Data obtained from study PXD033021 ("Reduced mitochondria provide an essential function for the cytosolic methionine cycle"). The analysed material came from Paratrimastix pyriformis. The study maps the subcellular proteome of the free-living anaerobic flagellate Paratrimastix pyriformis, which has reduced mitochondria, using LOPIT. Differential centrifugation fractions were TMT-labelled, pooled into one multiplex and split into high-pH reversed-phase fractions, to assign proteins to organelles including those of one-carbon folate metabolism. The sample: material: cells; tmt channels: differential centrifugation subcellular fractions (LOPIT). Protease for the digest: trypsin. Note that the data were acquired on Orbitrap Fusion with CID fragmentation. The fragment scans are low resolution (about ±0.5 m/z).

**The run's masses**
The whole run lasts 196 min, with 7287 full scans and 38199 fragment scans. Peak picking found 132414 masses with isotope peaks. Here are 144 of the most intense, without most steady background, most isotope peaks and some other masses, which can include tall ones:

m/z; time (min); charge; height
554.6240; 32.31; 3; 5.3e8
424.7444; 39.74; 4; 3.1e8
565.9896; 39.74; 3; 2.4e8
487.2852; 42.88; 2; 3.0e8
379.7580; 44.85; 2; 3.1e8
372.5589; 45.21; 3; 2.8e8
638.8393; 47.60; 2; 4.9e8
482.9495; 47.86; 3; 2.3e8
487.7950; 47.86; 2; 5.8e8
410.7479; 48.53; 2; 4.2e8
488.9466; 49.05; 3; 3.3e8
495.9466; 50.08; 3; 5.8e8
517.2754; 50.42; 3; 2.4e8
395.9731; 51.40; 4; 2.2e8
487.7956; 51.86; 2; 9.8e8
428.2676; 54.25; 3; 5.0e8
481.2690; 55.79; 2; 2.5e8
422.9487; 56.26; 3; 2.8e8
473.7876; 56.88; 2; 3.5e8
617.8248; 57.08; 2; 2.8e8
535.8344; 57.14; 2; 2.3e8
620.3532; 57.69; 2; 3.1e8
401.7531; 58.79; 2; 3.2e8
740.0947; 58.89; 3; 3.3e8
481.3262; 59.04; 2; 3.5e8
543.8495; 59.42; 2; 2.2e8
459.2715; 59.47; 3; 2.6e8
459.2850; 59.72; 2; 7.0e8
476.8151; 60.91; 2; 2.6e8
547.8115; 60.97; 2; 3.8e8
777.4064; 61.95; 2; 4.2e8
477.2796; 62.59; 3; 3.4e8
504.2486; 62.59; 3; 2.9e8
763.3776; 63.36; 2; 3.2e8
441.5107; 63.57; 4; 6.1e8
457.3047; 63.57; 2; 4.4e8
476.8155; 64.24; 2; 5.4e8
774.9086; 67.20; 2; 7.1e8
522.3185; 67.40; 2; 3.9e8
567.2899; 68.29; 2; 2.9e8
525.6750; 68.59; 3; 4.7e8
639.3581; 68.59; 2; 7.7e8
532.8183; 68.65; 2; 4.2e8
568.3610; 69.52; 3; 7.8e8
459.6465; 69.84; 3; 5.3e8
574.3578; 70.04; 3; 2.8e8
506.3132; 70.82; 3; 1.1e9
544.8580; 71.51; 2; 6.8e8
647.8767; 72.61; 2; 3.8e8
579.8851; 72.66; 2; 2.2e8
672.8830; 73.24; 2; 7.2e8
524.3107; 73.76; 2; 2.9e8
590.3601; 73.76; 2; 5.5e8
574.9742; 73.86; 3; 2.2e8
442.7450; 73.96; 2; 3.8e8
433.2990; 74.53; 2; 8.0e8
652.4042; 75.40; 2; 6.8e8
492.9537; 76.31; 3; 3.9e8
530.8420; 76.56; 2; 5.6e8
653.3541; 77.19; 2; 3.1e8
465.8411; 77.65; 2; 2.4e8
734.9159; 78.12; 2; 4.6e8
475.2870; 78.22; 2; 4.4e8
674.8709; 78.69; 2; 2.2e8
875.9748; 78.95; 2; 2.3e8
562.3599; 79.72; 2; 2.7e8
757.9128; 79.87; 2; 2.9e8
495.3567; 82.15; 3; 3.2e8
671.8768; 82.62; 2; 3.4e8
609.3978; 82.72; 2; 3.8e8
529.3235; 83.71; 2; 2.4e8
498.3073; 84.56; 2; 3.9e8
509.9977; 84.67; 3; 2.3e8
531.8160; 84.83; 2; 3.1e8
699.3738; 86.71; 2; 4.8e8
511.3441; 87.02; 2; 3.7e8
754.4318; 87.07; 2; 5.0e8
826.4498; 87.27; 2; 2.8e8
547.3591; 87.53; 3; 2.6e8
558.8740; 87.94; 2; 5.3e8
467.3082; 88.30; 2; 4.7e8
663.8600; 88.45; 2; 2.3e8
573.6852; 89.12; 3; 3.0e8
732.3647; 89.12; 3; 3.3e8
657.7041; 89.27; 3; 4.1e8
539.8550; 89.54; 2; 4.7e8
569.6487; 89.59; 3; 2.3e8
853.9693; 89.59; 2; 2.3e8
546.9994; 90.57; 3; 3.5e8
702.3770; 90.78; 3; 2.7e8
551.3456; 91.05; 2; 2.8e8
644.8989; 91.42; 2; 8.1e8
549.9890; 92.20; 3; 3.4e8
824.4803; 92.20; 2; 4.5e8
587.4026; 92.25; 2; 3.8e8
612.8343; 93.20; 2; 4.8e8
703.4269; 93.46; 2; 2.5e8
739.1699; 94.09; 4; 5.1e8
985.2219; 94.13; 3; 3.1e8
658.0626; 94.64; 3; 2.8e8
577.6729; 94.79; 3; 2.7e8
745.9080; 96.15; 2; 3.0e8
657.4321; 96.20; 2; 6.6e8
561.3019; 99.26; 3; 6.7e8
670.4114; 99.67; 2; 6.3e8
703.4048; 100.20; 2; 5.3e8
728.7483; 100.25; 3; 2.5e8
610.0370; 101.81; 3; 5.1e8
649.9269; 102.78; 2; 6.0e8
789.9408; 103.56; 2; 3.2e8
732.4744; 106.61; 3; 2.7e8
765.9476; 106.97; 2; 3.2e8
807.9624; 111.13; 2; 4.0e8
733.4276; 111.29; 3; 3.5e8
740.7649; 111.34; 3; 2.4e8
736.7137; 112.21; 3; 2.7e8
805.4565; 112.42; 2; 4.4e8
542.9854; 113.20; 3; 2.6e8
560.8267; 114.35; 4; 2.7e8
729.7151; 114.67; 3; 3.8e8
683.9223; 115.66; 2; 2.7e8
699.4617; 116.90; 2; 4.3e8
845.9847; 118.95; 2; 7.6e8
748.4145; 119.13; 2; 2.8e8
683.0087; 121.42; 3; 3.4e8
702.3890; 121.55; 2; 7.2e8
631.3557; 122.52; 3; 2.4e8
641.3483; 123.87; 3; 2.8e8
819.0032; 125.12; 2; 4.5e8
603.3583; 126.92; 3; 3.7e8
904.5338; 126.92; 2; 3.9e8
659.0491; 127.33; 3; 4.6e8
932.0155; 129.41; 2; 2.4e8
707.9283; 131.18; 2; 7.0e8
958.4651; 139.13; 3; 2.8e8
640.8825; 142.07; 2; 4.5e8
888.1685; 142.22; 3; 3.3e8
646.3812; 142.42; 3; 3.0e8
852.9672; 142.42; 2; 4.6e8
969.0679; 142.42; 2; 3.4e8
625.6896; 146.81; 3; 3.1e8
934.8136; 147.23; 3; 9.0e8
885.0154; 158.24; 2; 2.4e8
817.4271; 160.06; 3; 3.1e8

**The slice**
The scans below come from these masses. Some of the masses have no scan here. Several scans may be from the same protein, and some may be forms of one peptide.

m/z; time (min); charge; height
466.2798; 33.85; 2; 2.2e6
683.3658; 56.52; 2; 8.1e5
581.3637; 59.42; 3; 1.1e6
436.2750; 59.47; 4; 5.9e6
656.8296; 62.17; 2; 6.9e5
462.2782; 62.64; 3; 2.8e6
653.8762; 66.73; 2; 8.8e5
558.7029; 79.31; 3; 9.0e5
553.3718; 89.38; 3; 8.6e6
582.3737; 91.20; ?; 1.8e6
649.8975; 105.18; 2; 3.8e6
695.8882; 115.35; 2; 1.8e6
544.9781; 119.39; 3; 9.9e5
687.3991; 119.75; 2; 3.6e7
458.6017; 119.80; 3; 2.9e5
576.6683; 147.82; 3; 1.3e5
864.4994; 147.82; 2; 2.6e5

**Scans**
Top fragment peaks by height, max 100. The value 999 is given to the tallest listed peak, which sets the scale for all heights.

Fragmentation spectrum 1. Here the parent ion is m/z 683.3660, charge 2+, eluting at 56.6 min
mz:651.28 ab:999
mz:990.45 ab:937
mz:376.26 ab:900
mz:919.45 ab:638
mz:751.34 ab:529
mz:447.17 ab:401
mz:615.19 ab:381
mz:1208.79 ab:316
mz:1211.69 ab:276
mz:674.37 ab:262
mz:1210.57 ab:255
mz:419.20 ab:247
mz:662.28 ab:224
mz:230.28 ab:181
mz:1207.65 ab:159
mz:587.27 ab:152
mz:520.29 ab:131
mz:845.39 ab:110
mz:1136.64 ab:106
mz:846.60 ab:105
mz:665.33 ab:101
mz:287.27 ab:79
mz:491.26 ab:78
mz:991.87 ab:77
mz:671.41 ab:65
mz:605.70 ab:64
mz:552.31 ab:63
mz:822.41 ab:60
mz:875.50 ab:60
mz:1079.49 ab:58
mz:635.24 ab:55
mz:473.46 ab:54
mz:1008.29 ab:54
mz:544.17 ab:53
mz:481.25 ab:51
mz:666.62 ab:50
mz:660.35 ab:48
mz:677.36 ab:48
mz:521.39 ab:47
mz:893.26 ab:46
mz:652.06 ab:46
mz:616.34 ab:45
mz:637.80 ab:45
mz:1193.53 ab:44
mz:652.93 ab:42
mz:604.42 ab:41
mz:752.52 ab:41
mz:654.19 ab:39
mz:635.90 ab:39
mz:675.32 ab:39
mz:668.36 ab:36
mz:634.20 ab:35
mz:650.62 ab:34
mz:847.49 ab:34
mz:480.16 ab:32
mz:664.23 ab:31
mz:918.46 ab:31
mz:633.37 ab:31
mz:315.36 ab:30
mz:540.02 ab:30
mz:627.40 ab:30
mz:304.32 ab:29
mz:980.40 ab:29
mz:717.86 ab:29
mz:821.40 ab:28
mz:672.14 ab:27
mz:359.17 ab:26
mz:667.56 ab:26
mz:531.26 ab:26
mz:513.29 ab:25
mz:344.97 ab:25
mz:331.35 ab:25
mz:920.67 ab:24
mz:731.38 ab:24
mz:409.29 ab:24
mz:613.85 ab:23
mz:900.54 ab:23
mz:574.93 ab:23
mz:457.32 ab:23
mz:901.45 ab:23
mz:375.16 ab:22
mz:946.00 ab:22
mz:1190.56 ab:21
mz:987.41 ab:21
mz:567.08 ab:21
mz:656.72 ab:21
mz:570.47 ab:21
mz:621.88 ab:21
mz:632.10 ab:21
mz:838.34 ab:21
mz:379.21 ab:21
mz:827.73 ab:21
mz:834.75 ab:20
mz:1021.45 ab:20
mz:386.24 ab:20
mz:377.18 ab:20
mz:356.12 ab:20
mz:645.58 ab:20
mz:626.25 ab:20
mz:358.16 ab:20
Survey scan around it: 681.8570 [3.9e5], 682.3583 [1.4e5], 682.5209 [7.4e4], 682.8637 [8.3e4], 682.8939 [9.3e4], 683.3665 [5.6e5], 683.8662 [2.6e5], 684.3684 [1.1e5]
Ion assignments: 376.26 y1+ +K[+229.1629]; 491.26 y2+ +D; 751.34 y4+ +PY; 822.41 y5+ +A; 919.45 y6+ +P; 1079.49 y7+ +C[+57.0215]; 287.27 b1+ +[+229.1629]-G; 447.17 b2+ +C[+57.0215]; 544.17 b3+ +P; 615.19 b4+ +A; 875.50 b6+ +PY; 990.45 b7+ +D; 358.16 y1-H2O+; 359.17 y1-NH3+; 419.20 a2+; 587.27 a4+; 674.37 p-H2O++; 377.18 y1+ isotope; 616.34 b4+ isotope; 752.52 y4+ isotope
Call: [+229.1629]-GC[+57.0215]PAPYDK[+229.1629]
Estimated confidence: 99%

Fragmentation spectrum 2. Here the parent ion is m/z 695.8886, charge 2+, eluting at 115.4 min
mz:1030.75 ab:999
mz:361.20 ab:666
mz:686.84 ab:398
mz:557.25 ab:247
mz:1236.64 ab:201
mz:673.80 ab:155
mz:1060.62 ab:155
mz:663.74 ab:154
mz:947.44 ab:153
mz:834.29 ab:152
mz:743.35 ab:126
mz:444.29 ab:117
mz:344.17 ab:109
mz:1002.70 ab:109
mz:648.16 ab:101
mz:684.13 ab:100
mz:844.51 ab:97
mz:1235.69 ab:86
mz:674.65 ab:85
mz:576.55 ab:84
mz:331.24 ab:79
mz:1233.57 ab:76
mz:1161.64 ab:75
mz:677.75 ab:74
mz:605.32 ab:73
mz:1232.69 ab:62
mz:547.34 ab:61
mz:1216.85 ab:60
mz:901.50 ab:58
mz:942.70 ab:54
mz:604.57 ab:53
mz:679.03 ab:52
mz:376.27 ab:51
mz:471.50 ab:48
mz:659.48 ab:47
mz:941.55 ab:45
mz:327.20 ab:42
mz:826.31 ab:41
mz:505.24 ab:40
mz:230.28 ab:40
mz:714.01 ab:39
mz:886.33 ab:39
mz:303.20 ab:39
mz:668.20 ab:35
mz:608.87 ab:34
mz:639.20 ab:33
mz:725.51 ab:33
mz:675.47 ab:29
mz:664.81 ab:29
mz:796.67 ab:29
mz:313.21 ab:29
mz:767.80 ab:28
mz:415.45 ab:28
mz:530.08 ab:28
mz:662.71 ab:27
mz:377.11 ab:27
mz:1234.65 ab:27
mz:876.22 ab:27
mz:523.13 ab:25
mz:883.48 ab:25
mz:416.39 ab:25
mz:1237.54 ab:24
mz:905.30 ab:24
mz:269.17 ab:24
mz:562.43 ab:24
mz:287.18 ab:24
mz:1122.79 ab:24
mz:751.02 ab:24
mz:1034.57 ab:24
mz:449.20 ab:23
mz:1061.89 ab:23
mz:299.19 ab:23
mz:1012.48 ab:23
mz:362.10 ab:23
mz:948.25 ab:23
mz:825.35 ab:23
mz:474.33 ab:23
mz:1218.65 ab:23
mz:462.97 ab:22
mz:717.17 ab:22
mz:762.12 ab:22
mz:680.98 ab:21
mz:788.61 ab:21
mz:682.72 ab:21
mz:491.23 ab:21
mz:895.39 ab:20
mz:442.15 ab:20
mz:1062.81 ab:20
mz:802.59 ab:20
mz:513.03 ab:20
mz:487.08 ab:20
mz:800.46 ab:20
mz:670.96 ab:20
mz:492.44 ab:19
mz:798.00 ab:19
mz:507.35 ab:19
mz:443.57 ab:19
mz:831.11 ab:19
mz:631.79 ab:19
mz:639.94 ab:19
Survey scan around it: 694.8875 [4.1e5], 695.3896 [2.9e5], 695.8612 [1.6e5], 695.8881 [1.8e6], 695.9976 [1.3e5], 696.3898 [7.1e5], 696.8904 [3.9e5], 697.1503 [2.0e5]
Ion assignments: 361.20 y2+ +WR; 547.34 y4+ +GE; 648.16 y5+ +T; 834.29 y6+ +W; 947.44 y7+ +L; 1060.62 y8+ +I; 331.24 b1+ +[+229.1629]-T; 444.29 b2+ +I; 557.25 b3+ +L; 743.35 b4+ +W; 844.51 b5+ +T; 901.50 b6+ +G; 1030.75 b7+ +E; 344.17 y2-NH3+; 725.51 b4-H2O+; 883.48 b6-H2O+; 1012.48 b7-H2O+; 303.20 a1+; 686.84 p-H2O++; 362.10 y2+ isotope; 948.25 y7+ isotope
Call: [+229.1629]-TILWTGEWR
Estimated confidence: 99%

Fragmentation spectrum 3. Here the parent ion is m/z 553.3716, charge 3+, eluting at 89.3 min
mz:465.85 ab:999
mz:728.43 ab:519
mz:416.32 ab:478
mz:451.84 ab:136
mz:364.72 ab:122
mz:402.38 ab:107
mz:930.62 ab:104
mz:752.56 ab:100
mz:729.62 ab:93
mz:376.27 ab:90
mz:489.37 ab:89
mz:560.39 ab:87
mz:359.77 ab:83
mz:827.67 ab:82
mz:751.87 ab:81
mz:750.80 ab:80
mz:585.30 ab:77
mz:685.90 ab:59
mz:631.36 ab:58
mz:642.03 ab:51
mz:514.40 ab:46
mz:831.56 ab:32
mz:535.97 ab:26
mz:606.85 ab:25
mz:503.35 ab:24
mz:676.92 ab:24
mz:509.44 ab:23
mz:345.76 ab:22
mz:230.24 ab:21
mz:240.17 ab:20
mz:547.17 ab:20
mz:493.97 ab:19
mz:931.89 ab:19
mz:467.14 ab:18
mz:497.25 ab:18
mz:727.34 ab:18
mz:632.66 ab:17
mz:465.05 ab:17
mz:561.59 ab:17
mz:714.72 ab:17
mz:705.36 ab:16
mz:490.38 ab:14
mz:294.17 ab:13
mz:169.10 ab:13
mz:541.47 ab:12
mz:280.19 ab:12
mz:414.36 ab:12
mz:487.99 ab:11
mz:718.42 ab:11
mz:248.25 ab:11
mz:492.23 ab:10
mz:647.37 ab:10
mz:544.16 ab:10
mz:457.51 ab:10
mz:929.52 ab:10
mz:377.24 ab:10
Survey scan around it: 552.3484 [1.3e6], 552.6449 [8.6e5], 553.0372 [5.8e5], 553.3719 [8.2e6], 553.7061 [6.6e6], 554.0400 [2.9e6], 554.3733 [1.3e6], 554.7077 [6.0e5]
Ion assignments: 376.27 y1+ +K[+229.1629]; 489.37 y2+ +L; 560.39 y3+ +A; 631.36 y4+ +A; 728.43 y5+ +P; 364.72 y5++; 827.67 y6+ +V; 359.77 b2++ +[+229.1629]-K[+229.1629]M; 831.56 b3+ +I; 416.32 b3++; 930.62 b4+ +V; 465.85 b4++; 514.40 b5++ +P; 585.30 b7++ +AA; 642.03 b8++ +L; 377.24 y1+ isotope; 490.38 y2+ isotope; 729.62 y5+ isotope
Call: [+229.1629]-K[+229.1629]MIVPAALK[+229.1629]
Estimated confidence: 99%

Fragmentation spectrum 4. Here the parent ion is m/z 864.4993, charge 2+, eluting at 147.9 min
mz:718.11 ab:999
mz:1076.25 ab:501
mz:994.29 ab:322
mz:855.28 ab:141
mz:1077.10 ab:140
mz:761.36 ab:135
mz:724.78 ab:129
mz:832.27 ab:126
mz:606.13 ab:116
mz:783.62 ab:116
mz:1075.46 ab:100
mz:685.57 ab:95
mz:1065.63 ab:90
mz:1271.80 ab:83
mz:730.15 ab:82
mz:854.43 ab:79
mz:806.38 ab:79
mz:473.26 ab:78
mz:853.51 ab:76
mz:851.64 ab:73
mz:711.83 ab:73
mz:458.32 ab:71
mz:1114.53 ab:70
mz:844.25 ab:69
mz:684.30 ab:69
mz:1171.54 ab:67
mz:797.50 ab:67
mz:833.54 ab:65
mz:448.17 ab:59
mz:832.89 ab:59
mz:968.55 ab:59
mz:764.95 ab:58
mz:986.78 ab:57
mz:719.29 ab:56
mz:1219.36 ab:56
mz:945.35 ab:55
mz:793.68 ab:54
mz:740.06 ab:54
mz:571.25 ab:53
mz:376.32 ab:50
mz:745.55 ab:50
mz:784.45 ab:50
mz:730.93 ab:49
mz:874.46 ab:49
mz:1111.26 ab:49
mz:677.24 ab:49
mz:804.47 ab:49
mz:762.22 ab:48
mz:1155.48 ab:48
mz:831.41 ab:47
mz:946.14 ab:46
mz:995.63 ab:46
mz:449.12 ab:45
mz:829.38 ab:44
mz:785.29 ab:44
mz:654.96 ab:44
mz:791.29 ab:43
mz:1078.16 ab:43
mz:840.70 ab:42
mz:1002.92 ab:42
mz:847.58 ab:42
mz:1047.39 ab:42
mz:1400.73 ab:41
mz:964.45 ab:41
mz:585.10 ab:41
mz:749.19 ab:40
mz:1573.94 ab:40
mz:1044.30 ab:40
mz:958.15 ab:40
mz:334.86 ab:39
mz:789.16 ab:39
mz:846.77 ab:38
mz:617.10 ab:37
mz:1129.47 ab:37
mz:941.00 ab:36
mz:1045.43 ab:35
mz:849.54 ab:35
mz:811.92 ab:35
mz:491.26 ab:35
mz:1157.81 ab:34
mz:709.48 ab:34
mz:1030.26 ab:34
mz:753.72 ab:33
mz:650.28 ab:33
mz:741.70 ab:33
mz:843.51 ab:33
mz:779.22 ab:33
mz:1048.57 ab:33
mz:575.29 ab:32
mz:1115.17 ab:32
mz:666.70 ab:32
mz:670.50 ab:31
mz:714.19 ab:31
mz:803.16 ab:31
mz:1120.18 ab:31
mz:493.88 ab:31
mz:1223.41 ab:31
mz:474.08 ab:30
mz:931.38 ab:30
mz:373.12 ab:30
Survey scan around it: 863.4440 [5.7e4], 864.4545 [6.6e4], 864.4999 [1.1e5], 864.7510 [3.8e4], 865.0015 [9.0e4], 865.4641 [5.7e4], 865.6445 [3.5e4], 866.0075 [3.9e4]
Ion assignments: 448.17 y3+ +WSR; 761.36 y6+ +PTD; 874.46 y7+ +I; 458.32 b2+ +[+229.1629]-VE; 571.25 b3+ +L; 783.62 b5+ +IV; 854.43 b6+ +A; 855.28 p-H2O++; 762.22 y6+ isotope; 784.45 b5+ isotope
Call: [+229.1629]-VELIVAIPTDWSR
Estimated confidence: 90%

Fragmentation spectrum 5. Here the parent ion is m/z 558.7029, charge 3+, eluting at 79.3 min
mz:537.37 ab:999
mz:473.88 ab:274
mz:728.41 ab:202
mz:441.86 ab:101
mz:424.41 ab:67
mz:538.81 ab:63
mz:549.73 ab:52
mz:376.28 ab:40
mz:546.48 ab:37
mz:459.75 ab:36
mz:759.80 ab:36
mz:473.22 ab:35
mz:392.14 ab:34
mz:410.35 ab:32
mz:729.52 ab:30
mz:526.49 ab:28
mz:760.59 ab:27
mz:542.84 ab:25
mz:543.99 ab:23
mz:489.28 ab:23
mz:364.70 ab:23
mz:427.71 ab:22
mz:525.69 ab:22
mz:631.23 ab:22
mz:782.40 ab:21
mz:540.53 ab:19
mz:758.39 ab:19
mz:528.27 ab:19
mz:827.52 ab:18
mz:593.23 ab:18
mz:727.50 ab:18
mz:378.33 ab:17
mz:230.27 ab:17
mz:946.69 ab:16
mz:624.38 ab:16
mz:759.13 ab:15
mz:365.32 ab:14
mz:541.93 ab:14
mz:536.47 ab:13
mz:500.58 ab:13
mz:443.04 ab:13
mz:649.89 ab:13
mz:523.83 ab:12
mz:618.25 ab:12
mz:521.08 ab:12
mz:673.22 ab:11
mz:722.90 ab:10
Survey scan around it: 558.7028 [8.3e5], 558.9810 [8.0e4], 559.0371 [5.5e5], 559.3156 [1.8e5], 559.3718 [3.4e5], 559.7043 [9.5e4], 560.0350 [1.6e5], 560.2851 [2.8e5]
Relative to scan 3, the neutral mass is about 15.99 Da heavier. The peaks in common include scan 3's y1+, y2+, y4+, y5+ and y5++. Shifted by that mass, divided by the ion's charge: that scan's b3++ to 424.41, b4++ to 473.88.
Ion assignments: 376.28 y1+ +K[+229.1629]; 489.28 y2+ +L; 631.23 y4+ +AA; 728.41 y5+ +P; 364.70 y5++; 424.41 b3++ +[+229.1629]-K[+229.1629]M[+15.9949]I; 473.88 b4++ +V; 729.52 y5+ isotope
Call: [+229.1629]-K[+229.1629]M[+15.9949]IVPAALK[+229.1629]
Estimated confidence: 98%

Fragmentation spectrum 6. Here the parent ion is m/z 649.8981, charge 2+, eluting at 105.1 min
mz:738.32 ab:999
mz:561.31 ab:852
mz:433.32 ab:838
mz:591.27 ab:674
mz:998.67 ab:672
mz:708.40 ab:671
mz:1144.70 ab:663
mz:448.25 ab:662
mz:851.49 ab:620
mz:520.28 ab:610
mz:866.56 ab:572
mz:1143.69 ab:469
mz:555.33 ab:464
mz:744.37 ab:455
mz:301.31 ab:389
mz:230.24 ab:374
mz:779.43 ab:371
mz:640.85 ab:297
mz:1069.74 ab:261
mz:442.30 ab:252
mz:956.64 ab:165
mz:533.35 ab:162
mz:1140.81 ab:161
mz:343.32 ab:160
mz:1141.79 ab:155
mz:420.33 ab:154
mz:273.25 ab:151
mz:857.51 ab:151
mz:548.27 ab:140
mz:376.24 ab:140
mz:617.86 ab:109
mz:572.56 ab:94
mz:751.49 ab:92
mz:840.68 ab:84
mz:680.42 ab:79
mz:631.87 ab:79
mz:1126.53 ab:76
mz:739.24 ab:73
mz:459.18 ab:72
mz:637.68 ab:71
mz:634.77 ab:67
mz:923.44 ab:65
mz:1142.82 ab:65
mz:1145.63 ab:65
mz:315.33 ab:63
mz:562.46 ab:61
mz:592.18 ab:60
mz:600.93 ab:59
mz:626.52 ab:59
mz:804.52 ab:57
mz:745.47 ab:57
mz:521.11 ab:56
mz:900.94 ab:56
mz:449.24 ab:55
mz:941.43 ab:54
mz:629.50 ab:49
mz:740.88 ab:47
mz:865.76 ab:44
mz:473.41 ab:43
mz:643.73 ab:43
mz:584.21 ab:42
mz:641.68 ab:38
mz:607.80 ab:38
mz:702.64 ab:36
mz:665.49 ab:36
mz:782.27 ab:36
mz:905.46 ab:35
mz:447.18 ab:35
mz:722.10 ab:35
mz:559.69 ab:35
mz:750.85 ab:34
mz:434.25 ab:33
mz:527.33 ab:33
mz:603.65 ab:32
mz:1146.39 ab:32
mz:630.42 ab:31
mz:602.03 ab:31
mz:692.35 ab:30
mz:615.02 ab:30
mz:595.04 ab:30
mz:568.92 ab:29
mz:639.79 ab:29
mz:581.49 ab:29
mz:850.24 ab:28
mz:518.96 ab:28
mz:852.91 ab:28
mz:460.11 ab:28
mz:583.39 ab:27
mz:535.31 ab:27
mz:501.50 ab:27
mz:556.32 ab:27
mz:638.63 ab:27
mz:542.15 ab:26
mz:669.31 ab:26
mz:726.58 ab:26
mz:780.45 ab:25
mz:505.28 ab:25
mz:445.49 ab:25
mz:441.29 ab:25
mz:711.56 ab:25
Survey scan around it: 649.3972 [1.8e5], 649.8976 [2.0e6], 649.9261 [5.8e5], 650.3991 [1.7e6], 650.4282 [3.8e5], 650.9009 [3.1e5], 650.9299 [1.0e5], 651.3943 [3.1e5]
Ion assignments: 376.24 y1+ +K[+229.1629]; 433.32 y2+ +G; 520.28 y3+ +S; 591.27 y4+ +A; 738.32 y5+ +F; 851.49 y6+ +L; 998.67 y7+ +F; 301.31 b1+ +[+229.1629]-A; 448.25 b2+ +F; 561.31 b3+ +L; 708.40 b4+ +F; 779.43 b5+ +A; 866.56 b6+ +S; 923.44 b7+ +G; 905.46 b7-H2O+; 273.25 a1+; 420.33 a2+; 533.35 a3+; 680.42 a4+; 751.49 a5+; 640.85 p-H2O++; 434.25 y2+ isotope; 449.24 b2+ isotope; 521.11 y3+ isotope; 562.46 b3+ isotope; 592.18 y4+ isotope; 739.24 y5+ isotope; 780.45 b5+ isotope
Call: [+229.1629]-AFLFASGK[+229.1629]
Estimated confidence: 99%

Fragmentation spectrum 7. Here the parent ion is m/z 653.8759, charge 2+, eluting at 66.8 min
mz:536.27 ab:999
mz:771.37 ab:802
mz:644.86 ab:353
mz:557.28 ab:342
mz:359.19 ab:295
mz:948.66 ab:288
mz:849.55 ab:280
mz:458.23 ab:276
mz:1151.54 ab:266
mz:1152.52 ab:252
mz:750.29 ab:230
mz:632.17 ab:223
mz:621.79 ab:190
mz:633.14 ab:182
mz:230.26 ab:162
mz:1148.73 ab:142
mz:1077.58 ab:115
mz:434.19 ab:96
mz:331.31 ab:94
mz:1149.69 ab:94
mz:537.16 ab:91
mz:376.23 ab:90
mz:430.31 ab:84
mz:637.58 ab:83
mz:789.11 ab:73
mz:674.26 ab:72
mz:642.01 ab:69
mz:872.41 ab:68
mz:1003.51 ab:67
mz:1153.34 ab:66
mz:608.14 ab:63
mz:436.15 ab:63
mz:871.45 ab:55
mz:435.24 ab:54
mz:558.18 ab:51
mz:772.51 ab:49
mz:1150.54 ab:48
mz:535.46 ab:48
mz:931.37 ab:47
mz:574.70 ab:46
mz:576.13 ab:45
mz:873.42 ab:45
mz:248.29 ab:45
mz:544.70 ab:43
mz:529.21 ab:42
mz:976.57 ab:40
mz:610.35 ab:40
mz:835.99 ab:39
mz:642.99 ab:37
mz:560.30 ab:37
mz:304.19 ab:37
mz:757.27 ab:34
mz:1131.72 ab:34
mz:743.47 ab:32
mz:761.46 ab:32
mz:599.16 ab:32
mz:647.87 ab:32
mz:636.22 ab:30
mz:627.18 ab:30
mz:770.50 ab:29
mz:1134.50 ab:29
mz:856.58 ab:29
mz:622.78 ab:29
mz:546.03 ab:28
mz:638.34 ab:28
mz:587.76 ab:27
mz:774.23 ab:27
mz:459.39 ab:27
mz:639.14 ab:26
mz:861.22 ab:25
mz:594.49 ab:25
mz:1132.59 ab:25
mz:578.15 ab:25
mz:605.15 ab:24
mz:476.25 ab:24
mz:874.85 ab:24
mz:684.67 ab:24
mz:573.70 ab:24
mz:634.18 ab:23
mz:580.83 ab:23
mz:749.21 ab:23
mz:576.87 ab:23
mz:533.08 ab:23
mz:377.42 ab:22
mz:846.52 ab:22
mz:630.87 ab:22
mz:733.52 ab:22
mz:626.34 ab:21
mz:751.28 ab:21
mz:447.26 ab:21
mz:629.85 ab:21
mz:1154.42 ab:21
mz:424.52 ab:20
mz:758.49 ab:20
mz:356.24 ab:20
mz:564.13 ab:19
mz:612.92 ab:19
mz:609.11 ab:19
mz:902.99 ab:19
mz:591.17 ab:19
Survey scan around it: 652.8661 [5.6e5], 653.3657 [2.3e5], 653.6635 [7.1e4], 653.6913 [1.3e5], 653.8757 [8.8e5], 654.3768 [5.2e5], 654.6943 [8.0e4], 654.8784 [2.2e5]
Ion assignments: 376.23 y1+ +K[+229.1629]; 536.27 y2+ +C[+57.0215]; 750.29 y4+ +VD; 849.55 y5+ +V; 948.66 y6+ +V; 359.19 b1+ +[+229.1629]-E; 458.23 b2+ +V; 557.28 b3+ +V; 771.37 b5+ +VD; 931.37 b6+ +C[+57.0215]; 331.31 a1+; 430.31 a2+; 644.86 p-H2O++; 377.42 y1+ isotope; 459.39 b2+ isotope; 537.16 y2+ isotope; 558.18 b3+ isotope; 751.28 y4+ isotope; 772.51 b5+ isotope
Call: [+229.1629]-EVVVDC[+57.0215]K[+229.1629]
Estimated confidence: 95%

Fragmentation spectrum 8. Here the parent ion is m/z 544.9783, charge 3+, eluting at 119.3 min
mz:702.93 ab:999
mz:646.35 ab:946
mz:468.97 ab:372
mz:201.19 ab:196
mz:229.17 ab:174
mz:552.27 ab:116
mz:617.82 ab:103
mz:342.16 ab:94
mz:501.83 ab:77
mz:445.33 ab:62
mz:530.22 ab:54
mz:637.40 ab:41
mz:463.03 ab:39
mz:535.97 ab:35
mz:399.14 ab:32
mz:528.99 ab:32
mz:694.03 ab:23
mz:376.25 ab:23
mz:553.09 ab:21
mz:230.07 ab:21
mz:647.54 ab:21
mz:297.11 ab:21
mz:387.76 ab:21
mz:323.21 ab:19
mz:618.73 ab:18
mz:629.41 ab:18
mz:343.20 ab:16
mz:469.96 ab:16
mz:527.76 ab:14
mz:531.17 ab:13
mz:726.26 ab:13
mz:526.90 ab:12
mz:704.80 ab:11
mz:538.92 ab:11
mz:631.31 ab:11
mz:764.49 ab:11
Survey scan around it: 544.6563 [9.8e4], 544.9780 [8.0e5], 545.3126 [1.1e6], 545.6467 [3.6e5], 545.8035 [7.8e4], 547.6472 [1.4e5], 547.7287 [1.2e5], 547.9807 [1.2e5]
Ion assignments: 376.25 y1+ +K[+229.1629]; 387.76 y4++ +EIR; 445.33 y5++ +D; 501.83 y6++ +L; 552.27 y7++ +T; 617.82 y8++ +M; 646.35 y9++ +G; 702.93 y10++ +I; 468.97 y10+++; 229.17 b2+ +DI; 342.16 b3+ +I; 399.14 b4+ +G; 530.22 b5+ +M; 631.31 b6+ +T; 637.40 y9-H2O++; 694.03 y10-H2O++; 201.19 a2+; 531.17 b5+ isotope
Call: DIIGMTLDEIRK[+229.1629]
Estimated confidence: 99%

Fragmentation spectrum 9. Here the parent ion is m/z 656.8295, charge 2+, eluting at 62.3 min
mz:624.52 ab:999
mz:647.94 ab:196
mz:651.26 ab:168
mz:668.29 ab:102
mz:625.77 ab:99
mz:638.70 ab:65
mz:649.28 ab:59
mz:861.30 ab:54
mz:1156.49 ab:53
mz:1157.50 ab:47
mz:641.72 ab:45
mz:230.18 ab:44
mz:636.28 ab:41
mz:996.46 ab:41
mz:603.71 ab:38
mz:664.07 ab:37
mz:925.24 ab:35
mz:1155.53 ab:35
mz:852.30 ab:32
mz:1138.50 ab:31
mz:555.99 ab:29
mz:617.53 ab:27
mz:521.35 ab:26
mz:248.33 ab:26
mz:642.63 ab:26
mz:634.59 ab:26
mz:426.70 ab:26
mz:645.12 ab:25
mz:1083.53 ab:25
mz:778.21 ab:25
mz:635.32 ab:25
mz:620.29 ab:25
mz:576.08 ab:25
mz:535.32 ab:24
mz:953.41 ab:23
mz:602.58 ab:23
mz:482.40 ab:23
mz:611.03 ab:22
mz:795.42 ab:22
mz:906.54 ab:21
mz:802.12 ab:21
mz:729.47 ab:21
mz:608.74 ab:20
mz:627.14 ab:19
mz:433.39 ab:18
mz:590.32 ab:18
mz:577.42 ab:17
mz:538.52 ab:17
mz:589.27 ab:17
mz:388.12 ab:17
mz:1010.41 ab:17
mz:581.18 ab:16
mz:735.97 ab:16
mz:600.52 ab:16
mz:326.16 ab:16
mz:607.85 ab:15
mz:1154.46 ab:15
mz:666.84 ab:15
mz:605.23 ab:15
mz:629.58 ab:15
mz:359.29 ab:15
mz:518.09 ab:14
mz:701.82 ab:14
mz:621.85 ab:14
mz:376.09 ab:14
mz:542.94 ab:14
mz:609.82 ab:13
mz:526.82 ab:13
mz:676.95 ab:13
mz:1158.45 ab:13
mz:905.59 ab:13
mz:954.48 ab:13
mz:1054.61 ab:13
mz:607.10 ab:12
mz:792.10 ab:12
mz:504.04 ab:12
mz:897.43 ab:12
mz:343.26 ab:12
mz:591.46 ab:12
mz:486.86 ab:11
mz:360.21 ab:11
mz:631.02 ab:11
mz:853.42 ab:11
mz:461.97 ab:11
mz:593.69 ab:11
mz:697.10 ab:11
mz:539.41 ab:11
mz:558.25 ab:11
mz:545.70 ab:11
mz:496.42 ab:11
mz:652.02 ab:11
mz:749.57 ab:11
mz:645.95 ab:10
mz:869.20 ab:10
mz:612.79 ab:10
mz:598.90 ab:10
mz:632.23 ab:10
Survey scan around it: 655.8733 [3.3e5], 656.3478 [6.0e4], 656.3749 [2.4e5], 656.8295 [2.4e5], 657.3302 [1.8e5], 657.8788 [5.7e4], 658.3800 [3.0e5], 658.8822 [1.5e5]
Ion assignments: 649.28 y6+; 778.21 y7+ +E; 996.46 y9+ +AF; 535.32 b3+ +[+229.1629]-SAF; 795.42 b5+ +EM; 852.30 b6+ +G; 953.41 b7+ +T; 1138.50 b9+ +GQ; 636.28 a4+; 647.94 p-H2O++; 853.42 b6+ isotope; 954.48 b7+ isotope
Call: [+229.1629]-SAFEMGTGQR
Estimated confidence: 90%

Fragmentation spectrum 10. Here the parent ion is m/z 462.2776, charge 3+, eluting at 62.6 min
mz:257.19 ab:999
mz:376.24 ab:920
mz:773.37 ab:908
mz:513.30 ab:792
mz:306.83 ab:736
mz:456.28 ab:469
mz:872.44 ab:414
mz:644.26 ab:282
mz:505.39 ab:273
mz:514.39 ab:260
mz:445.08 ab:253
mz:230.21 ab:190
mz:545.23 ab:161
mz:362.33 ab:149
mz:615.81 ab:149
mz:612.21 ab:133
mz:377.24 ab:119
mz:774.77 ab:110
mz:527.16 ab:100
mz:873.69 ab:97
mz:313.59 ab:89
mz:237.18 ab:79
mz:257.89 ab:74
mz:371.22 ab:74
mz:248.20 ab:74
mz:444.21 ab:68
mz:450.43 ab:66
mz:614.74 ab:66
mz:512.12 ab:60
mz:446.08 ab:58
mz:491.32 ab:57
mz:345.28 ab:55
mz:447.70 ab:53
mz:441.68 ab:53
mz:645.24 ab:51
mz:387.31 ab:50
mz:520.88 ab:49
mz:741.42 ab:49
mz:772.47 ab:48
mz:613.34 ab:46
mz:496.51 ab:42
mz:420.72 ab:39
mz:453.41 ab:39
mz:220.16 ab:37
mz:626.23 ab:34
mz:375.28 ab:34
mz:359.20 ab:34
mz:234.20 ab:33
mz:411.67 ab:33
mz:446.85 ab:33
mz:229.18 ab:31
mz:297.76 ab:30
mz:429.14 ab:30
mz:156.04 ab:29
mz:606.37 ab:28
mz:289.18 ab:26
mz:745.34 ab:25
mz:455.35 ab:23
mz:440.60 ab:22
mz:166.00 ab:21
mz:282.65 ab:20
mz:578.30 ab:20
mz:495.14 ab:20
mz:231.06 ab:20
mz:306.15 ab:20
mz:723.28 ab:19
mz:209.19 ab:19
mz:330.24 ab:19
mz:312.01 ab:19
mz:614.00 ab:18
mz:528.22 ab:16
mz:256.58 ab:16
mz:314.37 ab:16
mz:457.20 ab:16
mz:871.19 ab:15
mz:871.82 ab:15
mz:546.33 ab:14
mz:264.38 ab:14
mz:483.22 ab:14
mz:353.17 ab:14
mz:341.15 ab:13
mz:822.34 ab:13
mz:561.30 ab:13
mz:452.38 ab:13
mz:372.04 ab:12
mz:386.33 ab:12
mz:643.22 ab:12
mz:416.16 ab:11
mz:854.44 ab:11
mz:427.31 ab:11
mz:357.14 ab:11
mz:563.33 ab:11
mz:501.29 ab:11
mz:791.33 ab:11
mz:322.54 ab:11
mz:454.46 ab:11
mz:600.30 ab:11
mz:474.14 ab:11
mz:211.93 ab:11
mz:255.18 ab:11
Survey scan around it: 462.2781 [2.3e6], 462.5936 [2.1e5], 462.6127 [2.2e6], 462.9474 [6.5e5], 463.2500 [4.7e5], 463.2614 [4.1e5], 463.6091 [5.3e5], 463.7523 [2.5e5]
Ion assignments: 376.24 y1+ +K[+229.1629]; 513.30 y2+ +H; 257.19 y2++; 612.21 y3+ +V; 306.83 y3++; 741.42 y4+ +E; 371.22 y4++; 420.72 y5++ +V; 520.88 y7++ +VT; 345.28 b1+ +[+229.1629]-D; 444.21 b2+ +V; 545.23 b3+ +T; 644.26 b4+ +V; 773.37 b5+ +E; 872.44 b6+ +V; 505.39 b7++ +H; 359.20 y1-NH3+; 362.33 y4-H2O++; 527.16 b3-H2O+; 313.59 b4-H2O++; 456.28 p-H2O+++; 377.24 y1+ isotope; 514.39 y2+ isotope; 528.22 b3-H2O+ isotope; 546.33 b3+ isotope; 613.34 y3+ isotope; 645.24 b4+ isotope
Call: [+229.1629]-DVTVEVHK[+229.1629]
Estimated confidence: 99%

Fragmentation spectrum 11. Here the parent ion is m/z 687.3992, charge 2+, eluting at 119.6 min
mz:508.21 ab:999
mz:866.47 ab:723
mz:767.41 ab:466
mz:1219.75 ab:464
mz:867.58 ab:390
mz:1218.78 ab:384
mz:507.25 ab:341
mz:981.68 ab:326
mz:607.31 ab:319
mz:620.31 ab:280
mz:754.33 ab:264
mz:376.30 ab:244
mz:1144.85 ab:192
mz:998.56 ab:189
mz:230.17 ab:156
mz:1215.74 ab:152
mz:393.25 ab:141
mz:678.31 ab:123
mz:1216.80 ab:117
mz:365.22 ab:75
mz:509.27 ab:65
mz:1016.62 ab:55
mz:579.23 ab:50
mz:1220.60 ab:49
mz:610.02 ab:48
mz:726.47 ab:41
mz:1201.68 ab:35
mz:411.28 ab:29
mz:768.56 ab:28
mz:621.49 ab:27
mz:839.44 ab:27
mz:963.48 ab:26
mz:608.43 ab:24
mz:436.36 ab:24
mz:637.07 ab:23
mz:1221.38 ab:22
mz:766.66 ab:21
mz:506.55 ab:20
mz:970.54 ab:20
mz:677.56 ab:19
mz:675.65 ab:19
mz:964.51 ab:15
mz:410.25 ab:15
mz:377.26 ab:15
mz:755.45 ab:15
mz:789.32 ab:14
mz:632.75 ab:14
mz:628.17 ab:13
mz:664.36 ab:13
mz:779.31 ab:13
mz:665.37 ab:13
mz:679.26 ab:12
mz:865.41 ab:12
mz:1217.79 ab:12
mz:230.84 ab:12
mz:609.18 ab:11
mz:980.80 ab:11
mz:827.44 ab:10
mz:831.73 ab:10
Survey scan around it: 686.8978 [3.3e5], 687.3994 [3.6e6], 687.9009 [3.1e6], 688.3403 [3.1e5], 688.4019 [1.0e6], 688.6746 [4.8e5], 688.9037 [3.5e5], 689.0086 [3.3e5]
Ion assignments: 376.30 y1+ +K[+229.1629]; 507.25 y2+ +M; 620.31 y3+ +L; 767.41 y4+ +F; 866.47 y5+ +V; 981.68 y6+ +D; 393.25 b1+ +[+229.1629]-Y; 508.21 b2+ +D; 607.31 b3+ +V; 754.33 b4+ +F; 998.56 b6+ +LM; 963.48 y6-H2O+; 365.22 a1+; 579.23 a3+; 726.47 a4+; 839.44 a5+; 678.31 p-H2O++; 377.26 y1+ isotope; 509.27 b2+ isotope; 608.43 b3+ isotope; 621.49 y3+ isotope; 755.45 b4+ isotope; 768.56 y4+ isotope; 867.58 y5+ isotope
Call: [+229.1629]-YDVFLMK[+229.1629]
Estimated confidence: 99%

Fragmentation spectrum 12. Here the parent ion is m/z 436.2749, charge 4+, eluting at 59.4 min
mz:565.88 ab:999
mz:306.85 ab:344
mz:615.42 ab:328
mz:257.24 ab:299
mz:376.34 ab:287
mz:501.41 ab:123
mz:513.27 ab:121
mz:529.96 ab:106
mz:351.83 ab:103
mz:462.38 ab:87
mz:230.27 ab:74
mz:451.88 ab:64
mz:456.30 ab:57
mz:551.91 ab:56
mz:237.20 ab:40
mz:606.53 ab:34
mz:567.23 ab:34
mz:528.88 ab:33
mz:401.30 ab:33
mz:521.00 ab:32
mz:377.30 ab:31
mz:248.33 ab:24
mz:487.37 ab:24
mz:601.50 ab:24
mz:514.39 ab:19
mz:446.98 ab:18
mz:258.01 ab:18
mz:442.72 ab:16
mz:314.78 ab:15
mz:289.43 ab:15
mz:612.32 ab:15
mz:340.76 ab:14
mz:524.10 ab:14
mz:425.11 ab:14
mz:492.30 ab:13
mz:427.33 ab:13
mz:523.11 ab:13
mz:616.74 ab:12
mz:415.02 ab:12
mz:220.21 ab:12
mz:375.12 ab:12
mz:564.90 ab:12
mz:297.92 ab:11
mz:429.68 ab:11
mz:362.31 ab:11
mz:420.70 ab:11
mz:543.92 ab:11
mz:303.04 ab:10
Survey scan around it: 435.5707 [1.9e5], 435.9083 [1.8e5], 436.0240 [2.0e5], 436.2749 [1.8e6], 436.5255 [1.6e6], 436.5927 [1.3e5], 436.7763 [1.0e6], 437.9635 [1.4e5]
Relative to scan 10, this peptide measures about 357.26 Da heavier. The peaks in common include that scan's y1+, y2+, y2++, y3++ and y7++.
Ion assignments: 376.34 y1+ +K[+229.1629]; 513.27 y2+ +H; 257.24 y2++; 306.85 y3++ +V; 521.00 y7++; 351.83 b2++ +[+229.1629]-K[+229.1629]D; 401.30 b3++ +V; 451.88 b4++ +T; 501.41 b5++ +V; 565.88 b6++ +E; 615.42 b7++ +V; 462.38 y6-H2O++; 377.30 y1+ isotope; 514.39 y2+ isotope
Call: [+229.1629]-K[+229.1629]DVTVEVHK[+229.1629]
Estimated confidence: 99%

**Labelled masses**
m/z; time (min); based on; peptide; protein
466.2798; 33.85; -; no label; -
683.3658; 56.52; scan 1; [+229.1629]-GC[+57.0215]PAPYDK[+229.1629]; 60S ribosomal protein L13a (A0ABQ8UI61)
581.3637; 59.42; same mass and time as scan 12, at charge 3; [+229.1629]-K[+229.1629]DVTVEVHK[+229.1629]; Protein ARV (A0ABQ8UI20)
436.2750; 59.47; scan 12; [+229.1629]-K[+229.1629]DVTVEVHK[+229.1629]; Protein ARV (A0ABQ8UI20)
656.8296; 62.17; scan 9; [+229.1629]-SAFEMGTGQR; NADPH--hemoprotein reductase (A0ABQ8UUH2)
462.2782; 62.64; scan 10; [+229.1629]-DVTVEVHK[+229.1629]; Protein ARV (A0ABQ8UI20)
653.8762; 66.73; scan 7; [+229.1629]-EVVVDC[+57.0215]K[+229.1629]; 60S ribosomal protein L13a (A0ABQ8UI61)
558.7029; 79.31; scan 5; [+229.1629]-K[+229.1629]M[+15.9949]IVPAALK[+229.1629]; 60S ribosomal protein L13a (A0ABQ8UI61)
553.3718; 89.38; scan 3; [+229.1629]-K[+229.1629]MIVPAALK[+229.1629]; 60S ribosomal protein L13a (A0ABQ8UI61)
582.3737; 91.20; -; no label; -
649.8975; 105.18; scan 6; [+229.1629]-AFLFASGK[+229.1629]; Protein ARV (A0ABQ8UI20)
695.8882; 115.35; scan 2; [+229.1629]-TILWTGEWR; Protein ARV (A0ABQ8UI20)
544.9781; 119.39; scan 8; DIIGMTLDEIRK[+229.1629]; Protein ARV (A0ABQ8UI20)
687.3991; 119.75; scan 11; [+229.1629]-YDVFLMK[+229.1629]; 60S ribosomal protein L13a (A0ABQ8UI61)
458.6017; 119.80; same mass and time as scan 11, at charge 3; [+229.1629]-YDVFLMK[+229.1629]; 60S ribosomal protein L13a (A0ABQ8UI61)
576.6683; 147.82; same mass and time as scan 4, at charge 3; [+229.1629]-VELIVAIPTDWSR; NADPH--hemoprotein reductase (A0ABQ8UUH2)
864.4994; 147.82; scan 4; [+229.1629]-VELIVAIPTDWSR; NADPH--hemoprotein reductase (A0ABQ8UUH2)

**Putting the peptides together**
- Scans 1, 3, 5, 7 and 11: 4 peptides of 60S ribosomal protein L13a (PAPYR_5686, A0ABQ8UI61). These scans cover residues 22-28, 70-76, 123-130 and 133-141 of its 187 residues.
- Scans 2, 6, 8, 10 and 12: 5 peptides of Protein ARV (PAPYR_5407, A0ABQ8UI20). These scans cover residues 394-401, 414-422, 427-435 and 447-458 of its 508 residues.
- Scans 4 and 9: 2 peptides of NADPH--hemoprotein reductase (PAPYR_1254, A0ABQ8UUH2). These scans cover residues 427-436 and 958-970 of its 1128 residues.